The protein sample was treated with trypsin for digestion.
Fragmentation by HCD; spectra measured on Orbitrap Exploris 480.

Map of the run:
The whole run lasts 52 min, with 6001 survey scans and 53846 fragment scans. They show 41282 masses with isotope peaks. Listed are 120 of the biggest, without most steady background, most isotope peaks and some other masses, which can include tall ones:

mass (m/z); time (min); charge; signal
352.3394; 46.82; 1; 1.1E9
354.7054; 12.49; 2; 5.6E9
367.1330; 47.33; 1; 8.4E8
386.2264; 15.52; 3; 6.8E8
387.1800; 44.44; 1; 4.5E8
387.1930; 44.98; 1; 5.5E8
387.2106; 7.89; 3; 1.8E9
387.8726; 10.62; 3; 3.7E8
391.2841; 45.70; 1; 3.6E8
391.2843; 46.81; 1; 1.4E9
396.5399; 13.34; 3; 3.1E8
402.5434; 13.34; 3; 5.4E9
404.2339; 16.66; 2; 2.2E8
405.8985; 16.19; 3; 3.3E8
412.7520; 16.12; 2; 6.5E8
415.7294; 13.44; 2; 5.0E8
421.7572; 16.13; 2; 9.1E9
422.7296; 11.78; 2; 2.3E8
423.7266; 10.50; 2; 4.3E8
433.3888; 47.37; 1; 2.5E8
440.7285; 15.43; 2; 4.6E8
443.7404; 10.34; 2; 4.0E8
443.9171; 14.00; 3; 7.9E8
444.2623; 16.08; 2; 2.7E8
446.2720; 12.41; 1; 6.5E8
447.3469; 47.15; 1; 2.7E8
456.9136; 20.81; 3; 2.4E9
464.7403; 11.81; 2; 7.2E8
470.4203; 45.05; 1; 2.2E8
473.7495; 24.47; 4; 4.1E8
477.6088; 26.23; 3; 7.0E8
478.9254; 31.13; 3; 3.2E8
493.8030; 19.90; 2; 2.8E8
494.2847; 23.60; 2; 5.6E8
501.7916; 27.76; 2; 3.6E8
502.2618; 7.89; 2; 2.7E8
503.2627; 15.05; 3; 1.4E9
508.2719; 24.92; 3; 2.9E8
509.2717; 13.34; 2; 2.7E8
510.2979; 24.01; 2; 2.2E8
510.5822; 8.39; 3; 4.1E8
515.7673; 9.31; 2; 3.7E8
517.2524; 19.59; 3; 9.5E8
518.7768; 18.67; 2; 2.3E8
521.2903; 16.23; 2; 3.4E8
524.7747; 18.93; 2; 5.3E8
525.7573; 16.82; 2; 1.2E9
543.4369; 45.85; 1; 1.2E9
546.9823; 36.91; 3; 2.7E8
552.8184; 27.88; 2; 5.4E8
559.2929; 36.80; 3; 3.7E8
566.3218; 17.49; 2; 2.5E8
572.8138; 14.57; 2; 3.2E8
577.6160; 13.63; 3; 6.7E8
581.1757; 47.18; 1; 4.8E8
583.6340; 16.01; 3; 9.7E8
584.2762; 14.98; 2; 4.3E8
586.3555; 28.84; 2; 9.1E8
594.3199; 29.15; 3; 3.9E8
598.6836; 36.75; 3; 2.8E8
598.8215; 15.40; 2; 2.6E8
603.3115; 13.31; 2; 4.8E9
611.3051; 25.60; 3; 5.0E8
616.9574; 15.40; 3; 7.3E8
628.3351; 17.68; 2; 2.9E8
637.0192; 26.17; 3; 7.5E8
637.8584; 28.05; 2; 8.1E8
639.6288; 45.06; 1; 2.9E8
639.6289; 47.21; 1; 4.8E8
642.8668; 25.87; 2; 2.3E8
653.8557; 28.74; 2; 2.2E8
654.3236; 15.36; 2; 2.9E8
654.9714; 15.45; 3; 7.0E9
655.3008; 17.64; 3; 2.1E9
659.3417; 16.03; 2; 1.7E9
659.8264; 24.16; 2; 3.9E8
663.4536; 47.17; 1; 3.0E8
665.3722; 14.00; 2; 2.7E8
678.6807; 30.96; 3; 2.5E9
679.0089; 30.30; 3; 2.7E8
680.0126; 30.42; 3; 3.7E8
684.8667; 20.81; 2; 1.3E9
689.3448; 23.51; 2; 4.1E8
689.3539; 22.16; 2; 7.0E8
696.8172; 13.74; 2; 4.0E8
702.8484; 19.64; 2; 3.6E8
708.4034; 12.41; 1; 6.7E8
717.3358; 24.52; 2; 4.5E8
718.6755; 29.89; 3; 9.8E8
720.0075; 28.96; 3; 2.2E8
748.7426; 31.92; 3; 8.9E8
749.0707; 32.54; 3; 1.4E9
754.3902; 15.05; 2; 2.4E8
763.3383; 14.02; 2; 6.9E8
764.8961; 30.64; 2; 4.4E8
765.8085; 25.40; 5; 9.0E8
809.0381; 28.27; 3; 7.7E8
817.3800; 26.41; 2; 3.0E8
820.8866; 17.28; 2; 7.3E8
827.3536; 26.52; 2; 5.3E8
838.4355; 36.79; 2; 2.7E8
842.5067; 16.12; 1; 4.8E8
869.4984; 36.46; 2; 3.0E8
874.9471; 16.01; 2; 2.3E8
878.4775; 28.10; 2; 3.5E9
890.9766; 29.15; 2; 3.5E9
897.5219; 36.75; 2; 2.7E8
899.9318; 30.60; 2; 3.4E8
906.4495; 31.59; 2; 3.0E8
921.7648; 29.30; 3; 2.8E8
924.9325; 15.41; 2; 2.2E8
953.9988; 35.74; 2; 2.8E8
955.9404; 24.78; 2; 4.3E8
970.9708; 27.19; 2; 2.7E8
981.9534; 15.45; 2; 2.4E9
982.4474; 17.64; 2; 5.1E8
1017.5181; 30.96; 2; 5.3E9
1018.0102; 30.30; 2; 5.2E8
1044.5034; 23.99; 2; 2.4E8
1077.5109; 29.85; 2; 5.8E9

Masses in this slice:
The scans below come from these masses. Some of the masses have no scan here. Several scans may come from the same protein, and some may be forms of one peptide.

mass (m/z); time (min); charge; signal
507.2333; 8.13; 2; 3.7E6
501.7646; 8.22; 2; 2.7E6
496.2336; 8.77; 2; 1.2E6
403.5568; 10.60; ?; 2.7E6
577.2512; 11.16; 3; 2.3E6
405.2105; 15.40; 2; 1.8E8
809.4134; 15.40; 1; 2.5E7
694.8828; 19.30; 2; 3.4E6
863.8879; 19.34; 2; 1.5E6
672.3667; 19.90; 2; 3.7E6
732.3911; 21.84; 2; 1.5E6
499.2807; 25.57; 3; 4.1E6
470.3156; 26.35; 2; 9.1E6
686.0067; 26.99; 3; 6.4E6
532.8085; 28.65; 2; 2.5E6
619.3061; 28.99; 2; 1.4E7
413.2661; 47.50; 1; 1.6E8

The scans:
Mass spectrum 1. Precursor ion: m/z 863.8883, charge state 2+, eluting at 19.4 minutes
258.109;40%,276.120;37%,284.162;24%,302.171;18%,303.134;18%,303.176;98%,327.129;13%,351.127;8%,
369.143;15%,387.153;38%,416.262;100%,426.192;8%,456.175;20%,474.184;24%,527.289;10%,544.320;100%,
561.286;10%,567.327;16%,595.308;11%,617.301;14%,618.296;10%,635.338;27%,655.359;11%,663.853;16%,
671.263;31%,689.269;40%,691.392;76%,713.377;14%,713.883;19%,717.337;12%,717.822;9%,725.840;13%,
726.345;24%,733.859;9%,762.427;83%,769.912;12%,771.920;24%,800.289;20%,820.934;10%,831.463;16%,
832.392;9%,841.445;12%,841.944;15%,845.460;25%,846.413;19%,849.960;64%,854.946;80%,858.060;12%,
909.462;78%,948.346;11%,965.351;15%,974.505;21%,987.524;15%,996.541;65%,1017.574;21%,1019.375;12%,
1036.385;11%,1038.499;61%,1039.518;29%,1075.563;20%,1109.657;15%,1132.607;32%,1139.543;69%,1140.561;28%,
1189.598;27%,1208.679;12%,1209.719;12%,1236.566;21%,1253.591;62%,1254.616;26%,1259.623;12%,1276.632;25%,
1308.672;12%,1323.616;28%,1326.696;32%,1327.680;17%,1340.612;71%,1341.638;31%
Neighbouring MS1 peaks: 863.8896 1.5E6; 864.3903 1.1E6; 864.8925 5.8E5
Possible peptides:
1) (+42.01)-SEQSNTEM(+15.99)AFQIQR, secure, 99%
Fragment ions:
258.109  internal-EQ
303.176  y2
369.143  b3-H2O
387.153  b3
416.262  y3
456.175  b4-H2O
474.184  b4
527.289  y4-NH3
544.320  y4
618.296  y10-H2O++
671.263  b6-H2O
689.269  b6
691.392  y5
725.840  y12-H2O++
726.345  y12-NH3++
762.427  y6
845.460  y7-CH4SO
909.462  y7
965.351  b8
974.505  y8-CH4SO
1019.375  b9-NH3
1036.385  b9
1038.499  y8
1139.543  y9
1189.598  y10-CH4SO
1236.566  y10-NH3
1253.591  y10
1276.632  y11-CH4SO
1323.616  y11-NH3
1340.612  y11

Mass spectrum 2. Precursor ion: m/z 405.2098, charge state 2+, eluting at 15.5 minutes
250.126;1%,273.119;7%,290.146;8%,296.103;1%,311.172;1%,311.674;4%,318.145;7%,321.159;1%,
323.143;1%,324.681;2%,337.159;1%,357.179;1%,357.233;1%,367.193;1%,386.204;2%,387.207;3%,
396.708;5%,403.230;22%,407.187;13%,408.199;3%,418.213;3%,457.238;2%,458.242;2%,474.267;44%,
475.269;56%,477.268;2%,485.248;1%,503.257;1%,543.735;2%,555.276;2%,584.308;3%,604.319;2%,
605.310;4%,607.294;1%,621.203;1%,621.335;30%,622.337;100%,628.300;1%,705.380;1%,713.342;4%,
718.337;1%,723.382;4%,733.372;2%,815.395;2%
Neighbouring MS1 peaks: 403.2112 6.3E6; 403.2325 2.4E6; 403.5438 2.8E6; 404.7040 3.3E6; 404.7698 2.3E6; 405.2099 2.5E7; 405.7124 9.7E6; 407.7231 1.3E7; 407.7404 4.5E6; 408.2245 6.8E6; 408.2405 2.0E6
Possible peptides:
1) TSFANAAK, probable, 85%
Fragment ions:
311.172  y6++
318.145  b3-H2O
386.204  y4-NH3
403.230  y4
407.187  b4
457.238  y5-NH3
474.267  y5
621.335  y6

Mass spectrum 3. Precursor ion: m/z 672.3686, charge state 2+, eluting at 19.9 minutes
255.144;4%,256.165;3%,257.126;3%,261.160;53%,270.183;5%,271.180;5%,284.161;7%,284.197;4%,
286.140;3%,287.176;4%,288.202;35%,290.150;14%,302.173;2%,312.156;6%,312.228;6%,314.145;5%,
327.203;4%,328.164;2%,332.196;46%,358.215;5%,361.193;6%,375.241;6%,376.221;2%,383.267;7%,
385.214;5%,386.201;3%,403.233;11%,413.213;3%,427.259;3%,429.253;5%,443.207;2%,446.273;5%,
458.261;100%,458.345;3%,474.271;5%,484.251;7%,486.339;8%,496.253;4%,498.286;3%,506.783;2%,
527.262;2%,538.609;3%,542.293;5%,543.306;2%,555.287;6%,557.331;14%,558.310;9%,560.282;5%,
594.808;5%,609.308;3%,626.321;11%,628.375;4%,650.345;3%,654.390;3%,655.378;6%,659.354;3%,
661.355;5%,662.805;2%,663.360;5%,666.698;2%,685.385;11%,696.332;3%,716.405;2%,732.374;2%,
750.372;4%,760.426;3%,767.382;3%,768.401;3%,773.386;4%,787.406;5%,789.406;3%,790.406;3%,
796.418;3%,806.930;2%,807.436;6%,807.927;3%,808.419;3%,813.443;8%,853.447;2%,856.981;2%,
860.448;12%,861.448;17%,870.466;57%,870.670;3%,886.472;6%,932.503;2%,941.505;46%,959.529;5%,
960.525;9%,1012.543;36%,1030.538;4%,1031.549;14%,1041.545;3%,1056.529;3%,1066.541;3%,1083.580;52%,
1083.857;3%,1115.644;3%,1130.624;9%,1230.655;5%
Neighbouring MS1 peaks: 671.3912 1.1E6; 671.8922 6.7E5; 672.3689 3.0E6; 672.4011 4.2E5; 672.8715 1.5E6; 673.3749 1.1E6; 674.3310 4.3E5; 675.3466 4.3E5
Possible peptides:
1) LFAAAGQQVPDVK, secure, 99%
Fragment ions:
257.126  internal-QQ
261.160  b2
290.150  internal-FAA
312.156  internal-VPD
314.145  internal-GQQ
328.164  internal-AAGQ
332.196  b3
375.241  a4
403.233  b4
413.213  internal-GQQV
446.273  a5
458.261  y4
474.271  b5
542.293  y11++
557.331  y5
659.354  b7
663.360  precursor-H2O++
685.385  y6
787.406  b8
796.418  y7-NH3
813.443  y7
853.447  y8-NH3
870.466  y8
886.472  b9
941.505  y9
1012.543  y10
1066.541  y11-NH3
1083.580  y11
1230.655  y12
Another precursor seems to contribute: VLVAVAQGDLTQK (2+), giving b3 312.228, y3 376.221, b4 383.267, y6 661.355, y7 789.406, y8 860.448

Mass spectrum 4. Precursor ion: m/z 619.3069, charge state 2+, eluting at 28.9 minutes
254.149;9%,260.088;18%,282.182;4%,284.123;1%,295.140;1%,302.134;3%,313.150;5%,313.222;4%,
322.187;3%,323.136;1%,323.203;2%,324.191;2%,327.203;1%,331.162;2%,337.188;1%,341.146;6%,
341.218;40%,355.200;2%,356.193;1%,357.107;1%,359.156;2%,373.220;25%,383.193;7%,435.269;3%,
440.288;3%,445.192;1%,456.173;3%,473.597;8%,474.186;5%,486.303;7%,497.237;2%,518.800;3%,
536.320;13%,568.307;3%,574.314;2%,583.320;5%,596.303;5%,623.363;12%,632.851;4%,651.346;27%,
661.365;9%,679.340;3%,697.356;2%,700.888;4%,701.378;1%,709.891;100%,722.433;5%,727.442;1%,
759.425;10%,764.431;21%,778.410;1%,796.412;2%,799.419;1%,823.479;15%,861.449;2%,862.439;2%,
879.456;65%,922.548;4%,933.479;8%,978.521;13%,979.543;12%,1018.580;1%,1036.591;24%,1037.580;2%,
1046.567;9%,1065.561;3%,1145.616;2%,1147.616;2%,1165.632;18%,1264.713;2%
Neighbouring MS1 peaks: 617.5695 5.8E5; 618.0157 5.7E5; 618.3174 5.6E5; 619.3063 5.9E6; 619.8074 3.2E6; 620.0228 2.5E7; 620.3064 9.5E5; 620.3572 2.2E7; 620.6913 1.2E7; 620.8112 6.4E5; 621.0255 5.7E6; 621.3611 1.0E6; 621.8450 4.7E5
Possible peptides:
1) DGSVDIDTLFR, secure, 99%
Fragment ions:
260.088  b3
284.123  internal-SVD-H2O
302.134  internal-SVD
322.187  y2
331.162  a4
341.146  b4-H2O
359.156  b4
435.269  y3
445.192  internal-DIDT
456.173  b5-H2O
474.186  b5
536.320  y4
651.346  y5
764.431  y6
861.449  y7-H2O
879.456  y7
978.521  y8
1065.561  y9
Another precursor seems to contribute: NLLVPGVEGGVTVHIPTR (3+), giving b3 341.218, y3 373.220, b4 440.288, y4 486.303, y5 623.363, y6 722.433, y7 823.479, y8 922.548, y10 1036.591, y11 1165.632

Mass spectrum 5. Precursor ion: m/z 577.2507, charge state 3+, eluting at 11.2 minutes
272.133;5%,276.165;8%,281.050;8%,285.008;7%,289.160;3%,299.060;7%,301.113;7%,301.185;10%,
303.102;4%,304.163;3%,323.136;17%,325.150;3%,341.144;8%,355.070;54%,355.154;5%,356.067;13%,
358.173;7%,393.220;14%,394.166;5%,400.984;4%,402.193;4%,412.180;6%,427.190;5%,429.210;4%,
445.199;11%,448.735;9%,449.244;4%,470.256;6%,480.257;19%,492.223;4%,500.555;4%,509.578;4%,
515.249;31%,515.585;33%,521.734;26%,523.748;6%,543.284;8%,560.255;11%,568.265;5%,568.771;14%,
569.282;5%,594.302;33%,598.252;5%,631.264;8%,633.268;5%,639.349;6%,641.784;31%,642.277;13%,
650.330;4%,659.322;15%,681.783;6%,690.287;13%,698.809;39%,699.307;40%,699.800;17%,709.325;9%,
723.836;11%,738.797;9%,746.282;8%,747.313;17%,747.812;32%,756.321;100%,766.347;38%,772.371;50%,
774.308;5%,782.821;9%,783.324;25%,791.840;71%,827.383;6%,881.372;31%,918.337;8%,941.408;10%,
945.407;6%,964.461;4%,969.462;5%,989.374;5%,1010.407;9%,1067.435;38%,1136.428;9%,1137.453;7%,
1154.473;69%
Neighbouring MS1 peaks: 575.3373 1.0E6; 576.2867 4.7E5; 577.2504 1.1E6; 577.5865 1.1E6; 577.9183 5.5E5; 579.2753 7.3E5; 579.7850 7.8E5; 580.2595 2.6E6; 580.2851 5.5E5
Possible peptides:
1) FAN(+0.98)NKSGEDGDNSFAR, favoured, 75%
2) FANN(+0.98)KSGEDGDNSFAR, outside chance, 20%
Fragment ions for the leading candidate:
301.113  internal-AN(+0.98)N
358.173  internal-N(+0.98)NK
393.220  y3
429.210  internal-AN(+0.98)NK
480.257  y4
594.302  y5
633.268  y12-NH3++
641.784  y12++
690.287  y13-NH3++
698.809  y13++
699.307  y13++ isotope
709.325  y6
747.313  y14-H2O++
747.812  y14-NH3++
756.321  y14++
766.347  y7
782.821  y15-H2O++
783.324  y15-NH3++
791.840  y15++
881.372  y8
1010.407  y9
1067.435  y10
1136.428  b11
1137.453  y11-NH3
1154.473  y11

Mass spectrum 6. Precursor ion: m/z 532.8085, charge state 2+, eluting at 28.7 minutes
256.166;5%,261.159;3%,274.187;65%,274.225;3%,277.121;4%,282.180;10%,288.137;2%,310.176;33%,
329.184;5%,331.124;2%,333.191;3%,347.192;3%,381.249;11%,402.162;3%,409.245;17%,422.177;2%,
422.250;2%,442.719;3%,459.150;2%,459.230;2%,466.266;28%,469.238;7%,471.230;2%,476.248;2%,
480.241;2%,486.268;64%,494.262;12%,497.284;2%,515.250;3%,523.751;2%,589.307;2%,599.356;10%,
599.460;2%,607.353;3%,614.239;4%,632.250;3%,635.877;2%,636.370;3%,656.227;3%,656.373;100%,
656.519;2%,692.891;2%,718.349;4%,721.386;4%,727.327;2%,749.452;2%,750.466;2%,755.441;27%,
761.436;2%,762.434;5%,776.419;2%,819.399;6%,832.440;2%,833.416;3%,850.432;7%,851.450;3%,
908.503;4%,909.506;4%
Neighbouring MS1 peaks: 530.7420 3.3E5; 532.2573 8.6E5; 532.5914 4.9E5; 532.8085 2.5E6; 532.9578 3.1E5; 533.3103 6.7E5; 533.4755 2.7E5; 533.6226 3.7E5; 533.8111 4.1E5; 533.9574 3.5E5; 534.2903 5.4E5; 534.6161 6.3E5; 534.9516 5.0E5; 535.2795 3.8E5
Possible peptides:
1) (-17.03)-QVVVGLPDVR, secure, 99%
Fragment ions:
256.166  internal-VVG
274.187  y2
282.180  a3
310.176  b3
381.249  a4
409.245  b4
466.266  b5
469.238  y4-NH3
486.268  y4
599.356  y5
656.373  y6
755.441  y7

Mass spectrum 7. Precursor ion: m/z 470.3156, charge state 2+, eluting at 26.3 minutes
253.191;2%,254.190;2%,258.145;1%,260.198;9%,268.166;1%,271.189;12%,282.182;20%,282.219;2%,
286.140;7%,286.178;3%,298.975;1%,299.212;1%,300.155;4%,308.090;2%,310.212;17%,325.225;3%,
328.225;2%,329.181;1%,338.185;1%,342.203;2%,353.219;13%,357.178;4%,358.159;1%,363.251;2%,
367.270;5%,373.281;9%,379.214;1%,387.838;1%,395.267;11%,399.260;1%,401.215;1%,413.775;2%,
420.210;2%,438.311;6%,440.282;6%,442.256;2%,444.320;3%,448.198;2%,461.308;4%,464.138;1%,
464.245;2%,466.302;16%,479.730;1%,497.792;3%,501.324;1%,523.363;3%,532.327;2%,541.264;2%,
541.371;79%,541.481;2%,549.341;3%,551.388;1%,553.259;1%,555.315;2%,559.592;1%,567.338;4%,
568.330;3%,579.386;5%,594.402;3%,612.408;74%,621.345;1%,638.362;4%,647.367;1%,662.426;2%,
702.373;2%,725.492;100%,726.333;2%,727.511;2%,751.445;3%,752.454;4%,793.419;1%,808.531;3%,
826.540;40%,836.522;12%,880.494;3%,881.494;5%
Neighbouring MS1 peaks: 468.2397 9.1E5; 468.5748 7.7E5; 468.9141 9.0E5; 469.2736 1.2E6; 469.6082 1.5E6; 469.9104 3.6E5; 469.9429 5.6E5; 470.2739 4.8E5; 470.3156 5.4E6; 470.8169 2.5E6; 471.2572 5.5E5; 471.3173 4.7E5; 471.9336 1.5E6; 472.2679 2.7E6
Possible peptides:
1) LTIAPALLK, secure, 99%
Fragment ions:
260.198  y2
268.166  internal-TIA-H2O
271.189  y5++
282.182  internal-IAP
286.178  internal-TIA
310.212  b3-H2O
328.225  b3
353.219  internal-IAPA
363.251  y7++
373.281  y3
395.267  internal-PALL
399.260  b4
413.775  y8++
444.320  y4
461.308  precursor-H2O++
541.371  y5
549.341  b6-H2O
612.408  y6
662.426  b7-H2O
725.492  y7
808.531  y8-H2O
826.540  y8

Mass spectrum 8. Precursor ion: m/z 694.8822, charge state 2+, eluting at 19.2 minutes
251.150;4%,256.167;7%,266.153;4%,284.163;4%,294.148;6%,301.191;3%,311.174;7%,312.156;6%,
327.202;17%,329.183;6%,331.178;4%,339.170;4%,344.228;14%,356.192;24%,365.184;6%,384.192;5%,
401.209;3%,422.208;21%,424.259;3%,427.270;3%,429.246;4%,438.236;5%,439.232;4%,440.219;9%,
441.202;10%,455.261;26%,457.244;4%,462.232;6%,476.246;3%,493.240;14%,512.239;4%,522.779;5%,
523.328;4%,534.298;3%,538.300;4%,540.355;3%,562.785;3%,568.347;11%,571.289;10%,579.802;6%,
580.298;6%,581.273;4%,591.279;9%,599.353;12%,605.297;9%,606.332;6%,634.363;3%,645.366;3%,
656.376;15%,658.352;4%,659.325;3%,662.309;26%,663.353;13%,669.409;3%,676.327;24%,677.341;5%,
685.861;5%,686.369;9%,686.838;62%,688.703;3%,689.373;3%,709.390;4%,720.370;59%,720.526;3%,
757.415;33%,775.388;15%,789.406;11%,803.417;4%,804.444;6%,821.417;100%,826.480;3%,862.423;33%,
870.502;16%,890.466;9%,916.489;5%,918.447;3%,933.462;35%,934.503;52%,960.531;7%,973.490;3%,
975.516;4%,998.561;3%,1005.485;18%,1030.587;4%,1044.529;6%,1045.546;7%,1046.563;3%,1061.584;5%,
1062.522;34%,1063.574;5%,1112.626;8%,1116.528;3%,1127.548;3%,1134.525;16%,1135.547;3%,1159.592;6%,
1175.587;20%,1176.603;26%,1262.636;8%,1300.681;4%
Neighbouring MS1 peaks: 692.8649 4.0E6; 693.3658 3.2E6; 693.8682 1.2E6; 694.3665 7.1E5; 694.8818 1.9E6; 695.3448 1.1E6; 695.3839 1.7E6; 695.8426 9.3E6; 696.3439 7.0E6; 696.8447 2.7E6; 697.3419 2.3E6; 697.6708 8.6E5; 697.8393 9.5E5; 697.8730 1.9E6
Possible peptides:
1) VINQLTGGLAGM(+15.99)AK, secure, 99%
Fragment ions:
327.202  b3
329.183  internal-LTGG
356.192  internal-INQ
365.184  y3
422.208  y4
429.246  y5-CH4SO
438.236  b4-NH3
455.261  b4
493.240  y5
522.779  y11-H2O++
568.347  b5
579.802  y12-H2O++
580.298  y12-NH3++
599.353  y7-CH4SO
606.332  y6
656.376  y8-CH4SO
663.353  y7
686.369  precursor-NH3++
709.390  b7-NH3
720.370  y8
757.415  y9-CH4SO
803.417  y9-H2O
821.417  y9
870.502  y10-CH4SO
916.489  y10-H2O
934.503  y10
998.561  y11-CH4SO
1045.546  y11-NH3
1159.592  y12-NH3
1176.603  y12
Another precursor seems to contribute: AALEDTLAETEAR (2+), giving b3 256.167, y4 476.246, y6 676.327, y7 789.406, y9 1005.485, y10 1134.525

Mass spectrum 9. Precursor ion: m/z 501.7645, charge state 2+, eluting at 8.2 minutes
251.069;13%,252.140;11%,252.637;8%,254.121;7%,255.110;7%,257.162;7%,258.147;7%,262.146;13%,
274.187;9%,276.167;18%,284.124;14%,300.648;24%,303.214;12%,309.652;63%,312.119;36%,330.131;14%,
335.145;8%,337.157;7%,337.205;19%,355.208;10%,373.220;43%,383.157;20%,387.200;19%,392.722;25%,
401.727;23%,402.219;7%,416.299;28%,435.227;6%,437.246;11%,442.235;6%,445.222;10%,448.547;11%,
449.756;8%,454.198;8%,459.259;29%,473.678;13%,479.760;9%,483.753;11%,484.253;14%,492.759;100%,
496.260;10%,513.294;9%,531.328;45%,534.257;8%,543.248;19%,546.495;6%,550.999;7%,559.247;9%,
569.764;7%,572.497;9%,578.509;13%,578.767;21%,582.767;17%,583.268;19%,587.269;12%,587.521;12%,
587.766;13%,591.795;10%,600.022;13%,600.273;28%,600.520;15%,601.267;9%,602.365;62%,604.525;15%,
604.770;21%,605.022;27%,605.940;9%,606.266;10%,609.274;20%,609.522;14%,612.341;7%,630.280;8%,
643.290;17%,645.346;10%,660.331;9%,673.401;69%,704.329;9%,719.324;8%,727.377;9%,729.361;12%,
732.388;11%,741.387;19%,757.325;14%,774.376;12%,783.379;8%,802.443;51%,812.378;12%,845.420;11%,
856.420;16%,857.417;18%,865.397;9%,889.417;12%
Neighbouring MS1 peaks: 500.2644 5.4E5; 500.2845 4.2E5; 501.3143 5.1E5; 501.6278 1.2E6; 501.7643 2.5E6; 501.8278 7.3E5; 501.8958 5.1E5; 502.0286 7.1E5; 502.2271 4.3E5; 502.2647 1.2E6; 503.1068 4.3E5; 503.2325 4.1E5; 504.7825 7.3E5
Possible peptides:
1) EAEAADLKR, secure, 99%
Fragment ions:
257.162  y4-H2O++
303.214  y2
312.119  b3-H2O
330.131  b3
337.205  y6++
383.157  b4-H2O
392.722  y7-H2O++
401.727  y7++
416.299  y3
437.246  y8++
454.198  b5-H2O
492.759  precursor-H2O++
531.328  y4
602.365  y5
673.401  y6
802.443  y7

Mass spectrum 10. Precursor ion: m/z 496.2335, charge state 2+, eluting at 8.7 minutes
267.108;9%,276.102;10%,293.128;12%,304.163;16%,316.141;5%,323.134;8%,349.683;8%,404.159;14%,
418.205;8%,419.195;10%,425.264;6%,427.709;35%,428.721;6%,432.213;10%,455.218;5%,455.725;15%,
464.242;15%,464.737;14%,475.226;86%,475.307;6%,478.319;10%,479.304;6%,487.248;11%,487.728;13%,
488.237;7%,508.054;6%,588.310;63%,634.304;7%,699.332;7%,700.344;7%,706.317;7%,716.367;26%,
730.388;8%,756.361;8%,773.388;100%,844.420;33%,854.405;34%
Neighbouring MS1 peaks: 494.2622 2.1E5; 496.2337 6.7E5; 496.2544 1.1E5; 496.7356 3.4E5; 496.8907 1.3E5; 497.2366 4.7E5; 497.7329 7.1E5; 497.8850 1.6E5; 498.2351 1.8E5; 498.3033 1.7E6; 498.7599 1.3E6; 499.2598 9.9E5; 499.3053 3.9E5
Possible peptides:
1) M(+15.99)AGQLGNER, secure, 99%
Fragment ions:
276.102  b3
304.163  y2
349.683  y6-H2O++
404.159  b4
418.205  y3
475.226  y4
588.310  y5
716.367  y6
756.361  y7-NH3
773.388  y7
844.420  y8

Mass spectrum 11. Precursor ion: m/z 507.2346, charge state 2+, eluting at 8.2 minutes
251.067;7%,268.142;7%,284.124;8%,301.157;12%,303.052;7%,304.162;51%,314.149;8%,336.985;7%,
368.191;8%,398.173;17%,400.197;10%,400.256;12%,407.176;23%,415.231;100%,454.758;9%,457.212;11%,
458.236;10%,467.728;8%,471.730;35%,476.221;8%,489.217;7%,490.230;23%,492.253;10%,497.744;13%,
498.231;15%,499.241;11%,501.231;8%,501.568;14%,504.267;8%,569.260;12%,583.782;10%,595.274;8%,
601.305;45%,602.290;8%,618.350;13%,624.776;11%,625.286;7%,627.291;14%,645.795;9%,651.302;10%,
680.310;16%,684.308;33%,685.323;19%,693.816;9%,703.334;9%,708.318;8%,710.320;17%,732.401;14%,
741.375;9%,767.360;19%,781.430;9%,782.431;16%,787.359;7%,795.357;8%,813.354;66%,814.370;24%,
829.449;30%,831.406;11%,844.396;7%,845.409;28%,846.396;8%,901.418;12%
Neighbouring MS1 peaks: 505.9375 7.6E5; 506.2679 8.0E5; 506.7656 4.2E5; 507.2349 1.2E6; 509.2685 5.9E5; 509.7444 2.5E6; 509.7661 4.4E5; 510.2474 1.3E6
Possible peptides:
1) TVEGHADER, secure, 99%
Fragment ions:
304.162  y2
314.149  y5++
398.173  y7-H2O++
407.176  y7++
490.230  y4
498.231  precursor-H2O++
595.274  b6
627.291  y5
684.308  y6
710.320  b7
795.357  y7-H2O
813.354  y7

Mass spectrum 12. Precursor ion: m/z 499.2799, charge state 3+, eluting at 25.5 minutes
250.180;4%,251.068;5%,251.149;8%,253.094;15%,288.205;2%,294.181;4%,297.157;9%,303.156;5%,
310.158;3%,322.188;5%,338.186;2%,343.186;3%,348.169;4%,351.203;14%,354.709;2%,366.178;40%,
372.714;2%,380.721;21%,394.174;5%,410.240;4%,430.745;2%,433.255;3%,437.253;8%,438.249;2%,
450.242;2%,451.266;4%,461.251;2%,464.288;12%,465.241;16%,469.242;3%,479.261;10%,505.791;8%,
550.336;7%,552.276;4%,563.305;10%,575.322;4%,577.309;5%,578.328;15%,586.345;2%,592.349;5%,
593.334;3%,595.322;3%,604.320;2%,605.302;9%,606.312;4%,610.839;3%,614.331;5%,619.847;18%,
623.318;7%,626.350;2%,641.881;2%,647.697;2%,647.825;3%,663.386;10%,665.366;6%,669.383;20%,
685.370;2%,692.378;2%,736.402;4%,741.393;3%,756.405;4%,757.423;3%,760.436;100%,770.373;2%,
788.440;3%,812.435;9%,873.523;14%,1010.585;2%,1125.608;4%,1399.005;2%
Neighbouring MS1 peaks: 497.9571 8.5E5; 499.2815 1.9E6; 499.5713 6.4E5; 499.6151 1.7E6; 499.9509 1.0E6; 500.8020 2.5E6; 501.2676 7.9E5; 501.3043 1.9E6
Possible peptides:
1) GTVIDHIPAQIGFK, secure, 99%
Fragment ions:
251.149  internal-HI
253.094  internal-DH
294.181  y2
297.157  internal-PAQ
303.156  b6-H2O++
351.203  y3
366.178  internal-IDH
380.721  y7++
410.240  internal-IPAQ
464.288  y4
479.261  internal-IDHI
505.791  y9++
563.305  y10++
575.322  y5-NH3
592.349  y5
595.322  a6
605.302  b6-H2O
610.839  y11-H2O++
614.331  internal-PAQIGF
619.847  y11++
623.318  b6
663.386  y6
669.383  y12++
736.402  b7
760.436  y7
873.523  y8
1010.585  y9
1125.608  y10
Another precursor seems to contribute: SVFLDYVR (2+), giving y3 437.253, y4 552.276, y5 665.366, y6 812.435

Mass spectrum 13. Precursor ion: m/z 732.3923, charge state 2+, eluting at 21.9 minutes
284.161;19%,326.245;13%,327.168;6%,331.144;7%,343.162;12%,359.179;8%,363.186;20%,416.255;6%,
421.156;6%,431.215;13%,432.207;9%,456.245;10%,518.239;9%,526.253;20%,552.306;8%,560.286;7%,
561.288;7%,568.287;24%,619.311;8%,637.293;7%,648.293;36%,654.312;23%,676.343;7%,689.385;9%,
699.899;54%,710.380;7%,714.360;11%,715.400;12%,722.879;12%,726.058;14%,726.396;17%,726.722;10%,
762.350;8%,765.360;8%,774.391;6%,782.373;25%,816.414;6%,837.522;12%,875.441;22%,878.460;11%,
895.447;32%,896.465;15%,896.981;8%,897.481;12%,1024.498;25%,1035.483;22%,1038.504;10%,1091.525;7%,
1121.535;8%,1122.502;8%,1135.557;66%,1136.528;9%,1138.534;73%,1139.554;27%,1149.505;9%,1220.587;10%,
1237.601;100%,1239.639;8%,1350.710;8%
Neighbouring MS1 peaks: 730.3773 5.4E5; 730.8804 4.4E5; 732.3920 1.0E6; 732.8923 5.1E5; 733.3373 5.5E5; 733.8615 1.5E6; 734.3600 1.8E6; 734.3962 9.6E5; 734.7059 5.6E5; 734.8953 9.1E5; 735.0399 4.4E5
Possible peptides:
1) IIVNELQQYSEK, secure, 99%
Fragment ions:
326.245  b3
343.162  internal-VNE
363.186  y3
456.245  internal-IVNE
526.253  y4
552.306  b5-NH3
619.311  y10++
637.293  y5-NH3
654.312  y5
782.373  y6
895.447  y7
1024.498  y8
1138.534  y9
1220.587  y10-NH3
1237.601  y10
1350.710  y11

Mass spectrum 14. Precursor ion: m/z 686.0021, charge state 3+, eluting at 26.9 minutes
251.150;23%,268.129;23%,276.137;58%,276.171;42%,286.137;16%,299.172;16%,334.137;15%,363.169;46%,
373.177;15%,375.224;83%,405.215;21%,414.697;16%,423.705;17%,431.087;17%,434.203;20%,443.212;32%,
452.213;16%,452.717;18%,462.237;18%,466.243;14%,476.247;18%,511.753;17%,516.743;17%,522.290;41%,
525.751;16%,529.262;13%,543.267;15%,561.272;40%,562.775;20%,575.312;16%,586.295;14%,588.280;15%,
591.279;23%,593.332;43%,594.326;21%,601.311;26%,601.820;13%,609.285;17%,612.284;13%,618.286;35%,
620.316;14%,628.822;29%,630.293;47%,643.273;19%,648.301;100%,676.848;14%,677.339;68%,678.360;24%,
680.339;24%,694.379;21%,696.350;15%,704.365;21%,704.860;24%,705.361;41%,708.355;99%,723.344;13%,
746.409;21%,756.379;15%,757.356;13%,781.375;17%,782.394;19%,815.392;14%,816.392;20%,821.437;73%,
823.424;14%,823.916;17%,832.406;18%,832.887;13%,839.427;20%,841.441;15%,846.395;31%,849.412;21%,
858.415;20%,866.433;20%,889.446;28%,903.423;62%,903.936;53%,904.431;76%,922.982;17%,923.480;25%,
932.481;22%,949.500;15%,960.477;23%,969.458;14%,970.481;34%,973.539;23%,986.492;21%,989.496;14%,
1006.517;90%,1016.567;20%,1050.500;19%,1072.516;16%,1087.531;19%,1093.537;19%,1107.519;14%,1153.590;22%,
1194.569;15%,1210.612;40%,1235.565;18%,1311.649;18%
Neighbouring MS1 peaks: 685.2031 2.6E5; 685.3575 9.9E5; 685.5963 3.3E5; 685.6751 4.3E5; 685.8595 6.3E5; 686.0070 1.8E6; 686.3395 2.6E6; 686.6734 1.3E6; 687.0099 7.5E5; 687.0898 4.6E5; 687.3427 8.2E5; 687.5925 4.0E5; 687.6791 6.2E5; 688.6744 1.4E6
Possible peptides:
1) M(+15.99)KSPTSPTGFGQLDAFKEV, probable, 90%
Fragment ions:
268.129  internal-SPT-H2O
276.137  b2
276.171  internal-FK
286.137  internal-SPT
299.172  b3-CH4SO
334.137  internal-DAF
363.169  b3
373.177  b7++
375.224  y3
405.215  internal-FKE
414.697  b8-H2O++
423.705  b8++
443.212  b9-H2O++
452.213  b9++
452.717  b9++ isotope
462.237  internal-DAFK
466.243  y8-H2O++
476.247  internal-AFKE
516.743  b10-H2O++
522.290  y4
525.751  b10++
543.267  b5-H2O
561.272  b5
575.312  y5-H2O
588.280  internal-PTGFGQ
593.332  y5
609.285  b12-H2O++
618.286  b12++
630.293  b6-H2O
648.301  b6
680.339  precursor-NH3+++
696.350  y13-NH3++
704.860  y13++
705.361  y13++ isotope
708.355  y6
723.344  b14-H2O++
821.437  y7
832.406  b16-H2O++
832.887  b16-NH3++
839.427  b9-CH4SO
846.395  b8
903.423  b9
932.481  y8-NH3
949.500  y8
986.492  b10-CH4SO
989.496  y9-NH3
1006.517  y9
1050.500  b10
1107.519  b11
1153.590  y10
1210.612  y11
1235.565  b12
1311.649  y12

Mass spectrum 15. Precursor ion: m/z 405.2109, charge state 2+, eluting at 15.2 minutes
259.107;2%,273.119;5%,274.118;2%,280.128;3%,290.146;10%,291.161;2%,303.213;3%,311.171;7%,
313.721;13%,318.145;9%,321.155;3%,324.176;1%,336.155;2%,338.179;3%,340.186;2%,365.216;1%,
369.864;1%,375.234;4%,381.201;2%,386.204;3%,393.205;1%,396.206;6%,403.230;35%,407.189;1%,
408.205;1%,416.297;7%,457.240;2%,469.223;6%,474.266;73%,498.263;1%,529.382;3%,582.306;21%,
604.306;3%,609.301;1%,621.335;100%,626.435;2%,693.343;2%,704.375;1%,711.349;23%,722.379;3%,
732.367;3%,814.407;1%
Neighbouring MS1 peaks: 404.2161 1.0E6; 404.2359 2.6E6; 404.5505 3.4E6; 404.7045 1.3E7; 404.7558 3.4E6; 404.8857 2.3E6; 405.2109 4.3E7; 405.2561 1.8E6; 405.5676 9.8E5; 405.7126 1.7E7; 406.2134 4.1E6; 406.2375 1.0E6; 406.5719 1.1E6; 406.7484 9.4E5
Same precursor as scan 2 and at about the same time. Shared peaks include that scan's b4, y4, y5, y6 and y6++.
Possible peptides:
1) TSFANAAK, probable, 90%
Fragment ions:
311.171  y6++
318.145  b3-H2O
336.155  b3
386.204  y4-NH3
396.206  precursor-H2O++
403.230  y4
407.189  b4
457.240  y5-NH3
474.266  y5
604.306  y6-NH3
621.335  y6

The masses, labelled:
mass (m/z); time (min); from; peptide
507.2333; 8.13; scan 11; TVEGHADER
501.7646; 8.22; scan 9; EAEAADLKR
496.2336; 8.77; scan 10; M(+15.99)AGQLGNER
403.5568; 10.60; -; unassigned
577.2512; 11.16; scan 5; FAN(+0.98)NKSGEDGDNSFAR (site uncertain)
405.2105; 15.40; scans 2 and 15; TSFANAAK
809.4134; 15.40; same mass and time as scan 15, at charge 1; TSFANAAK
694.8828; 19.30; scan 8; VINQLTGGLAGM(+15.99)AK
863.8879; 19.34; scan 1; (+42.01)-SEQSNTEM(+15.99)AFQIQR
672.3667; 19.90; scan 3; LFAAAGQQVPDVK
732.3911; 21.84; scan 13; IIVNELQQYSEK
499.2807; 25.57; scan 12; GTVIDHIPAQIGFK
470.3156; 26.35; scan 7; LTIAPALLK
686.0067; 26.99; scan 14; M(+15.99)KSPTSPTGFGQLDAFKEV
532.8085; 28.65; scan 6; (-17.03)-QVVVGLPDVR
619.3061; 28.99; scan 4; DGSVDIDTLFR
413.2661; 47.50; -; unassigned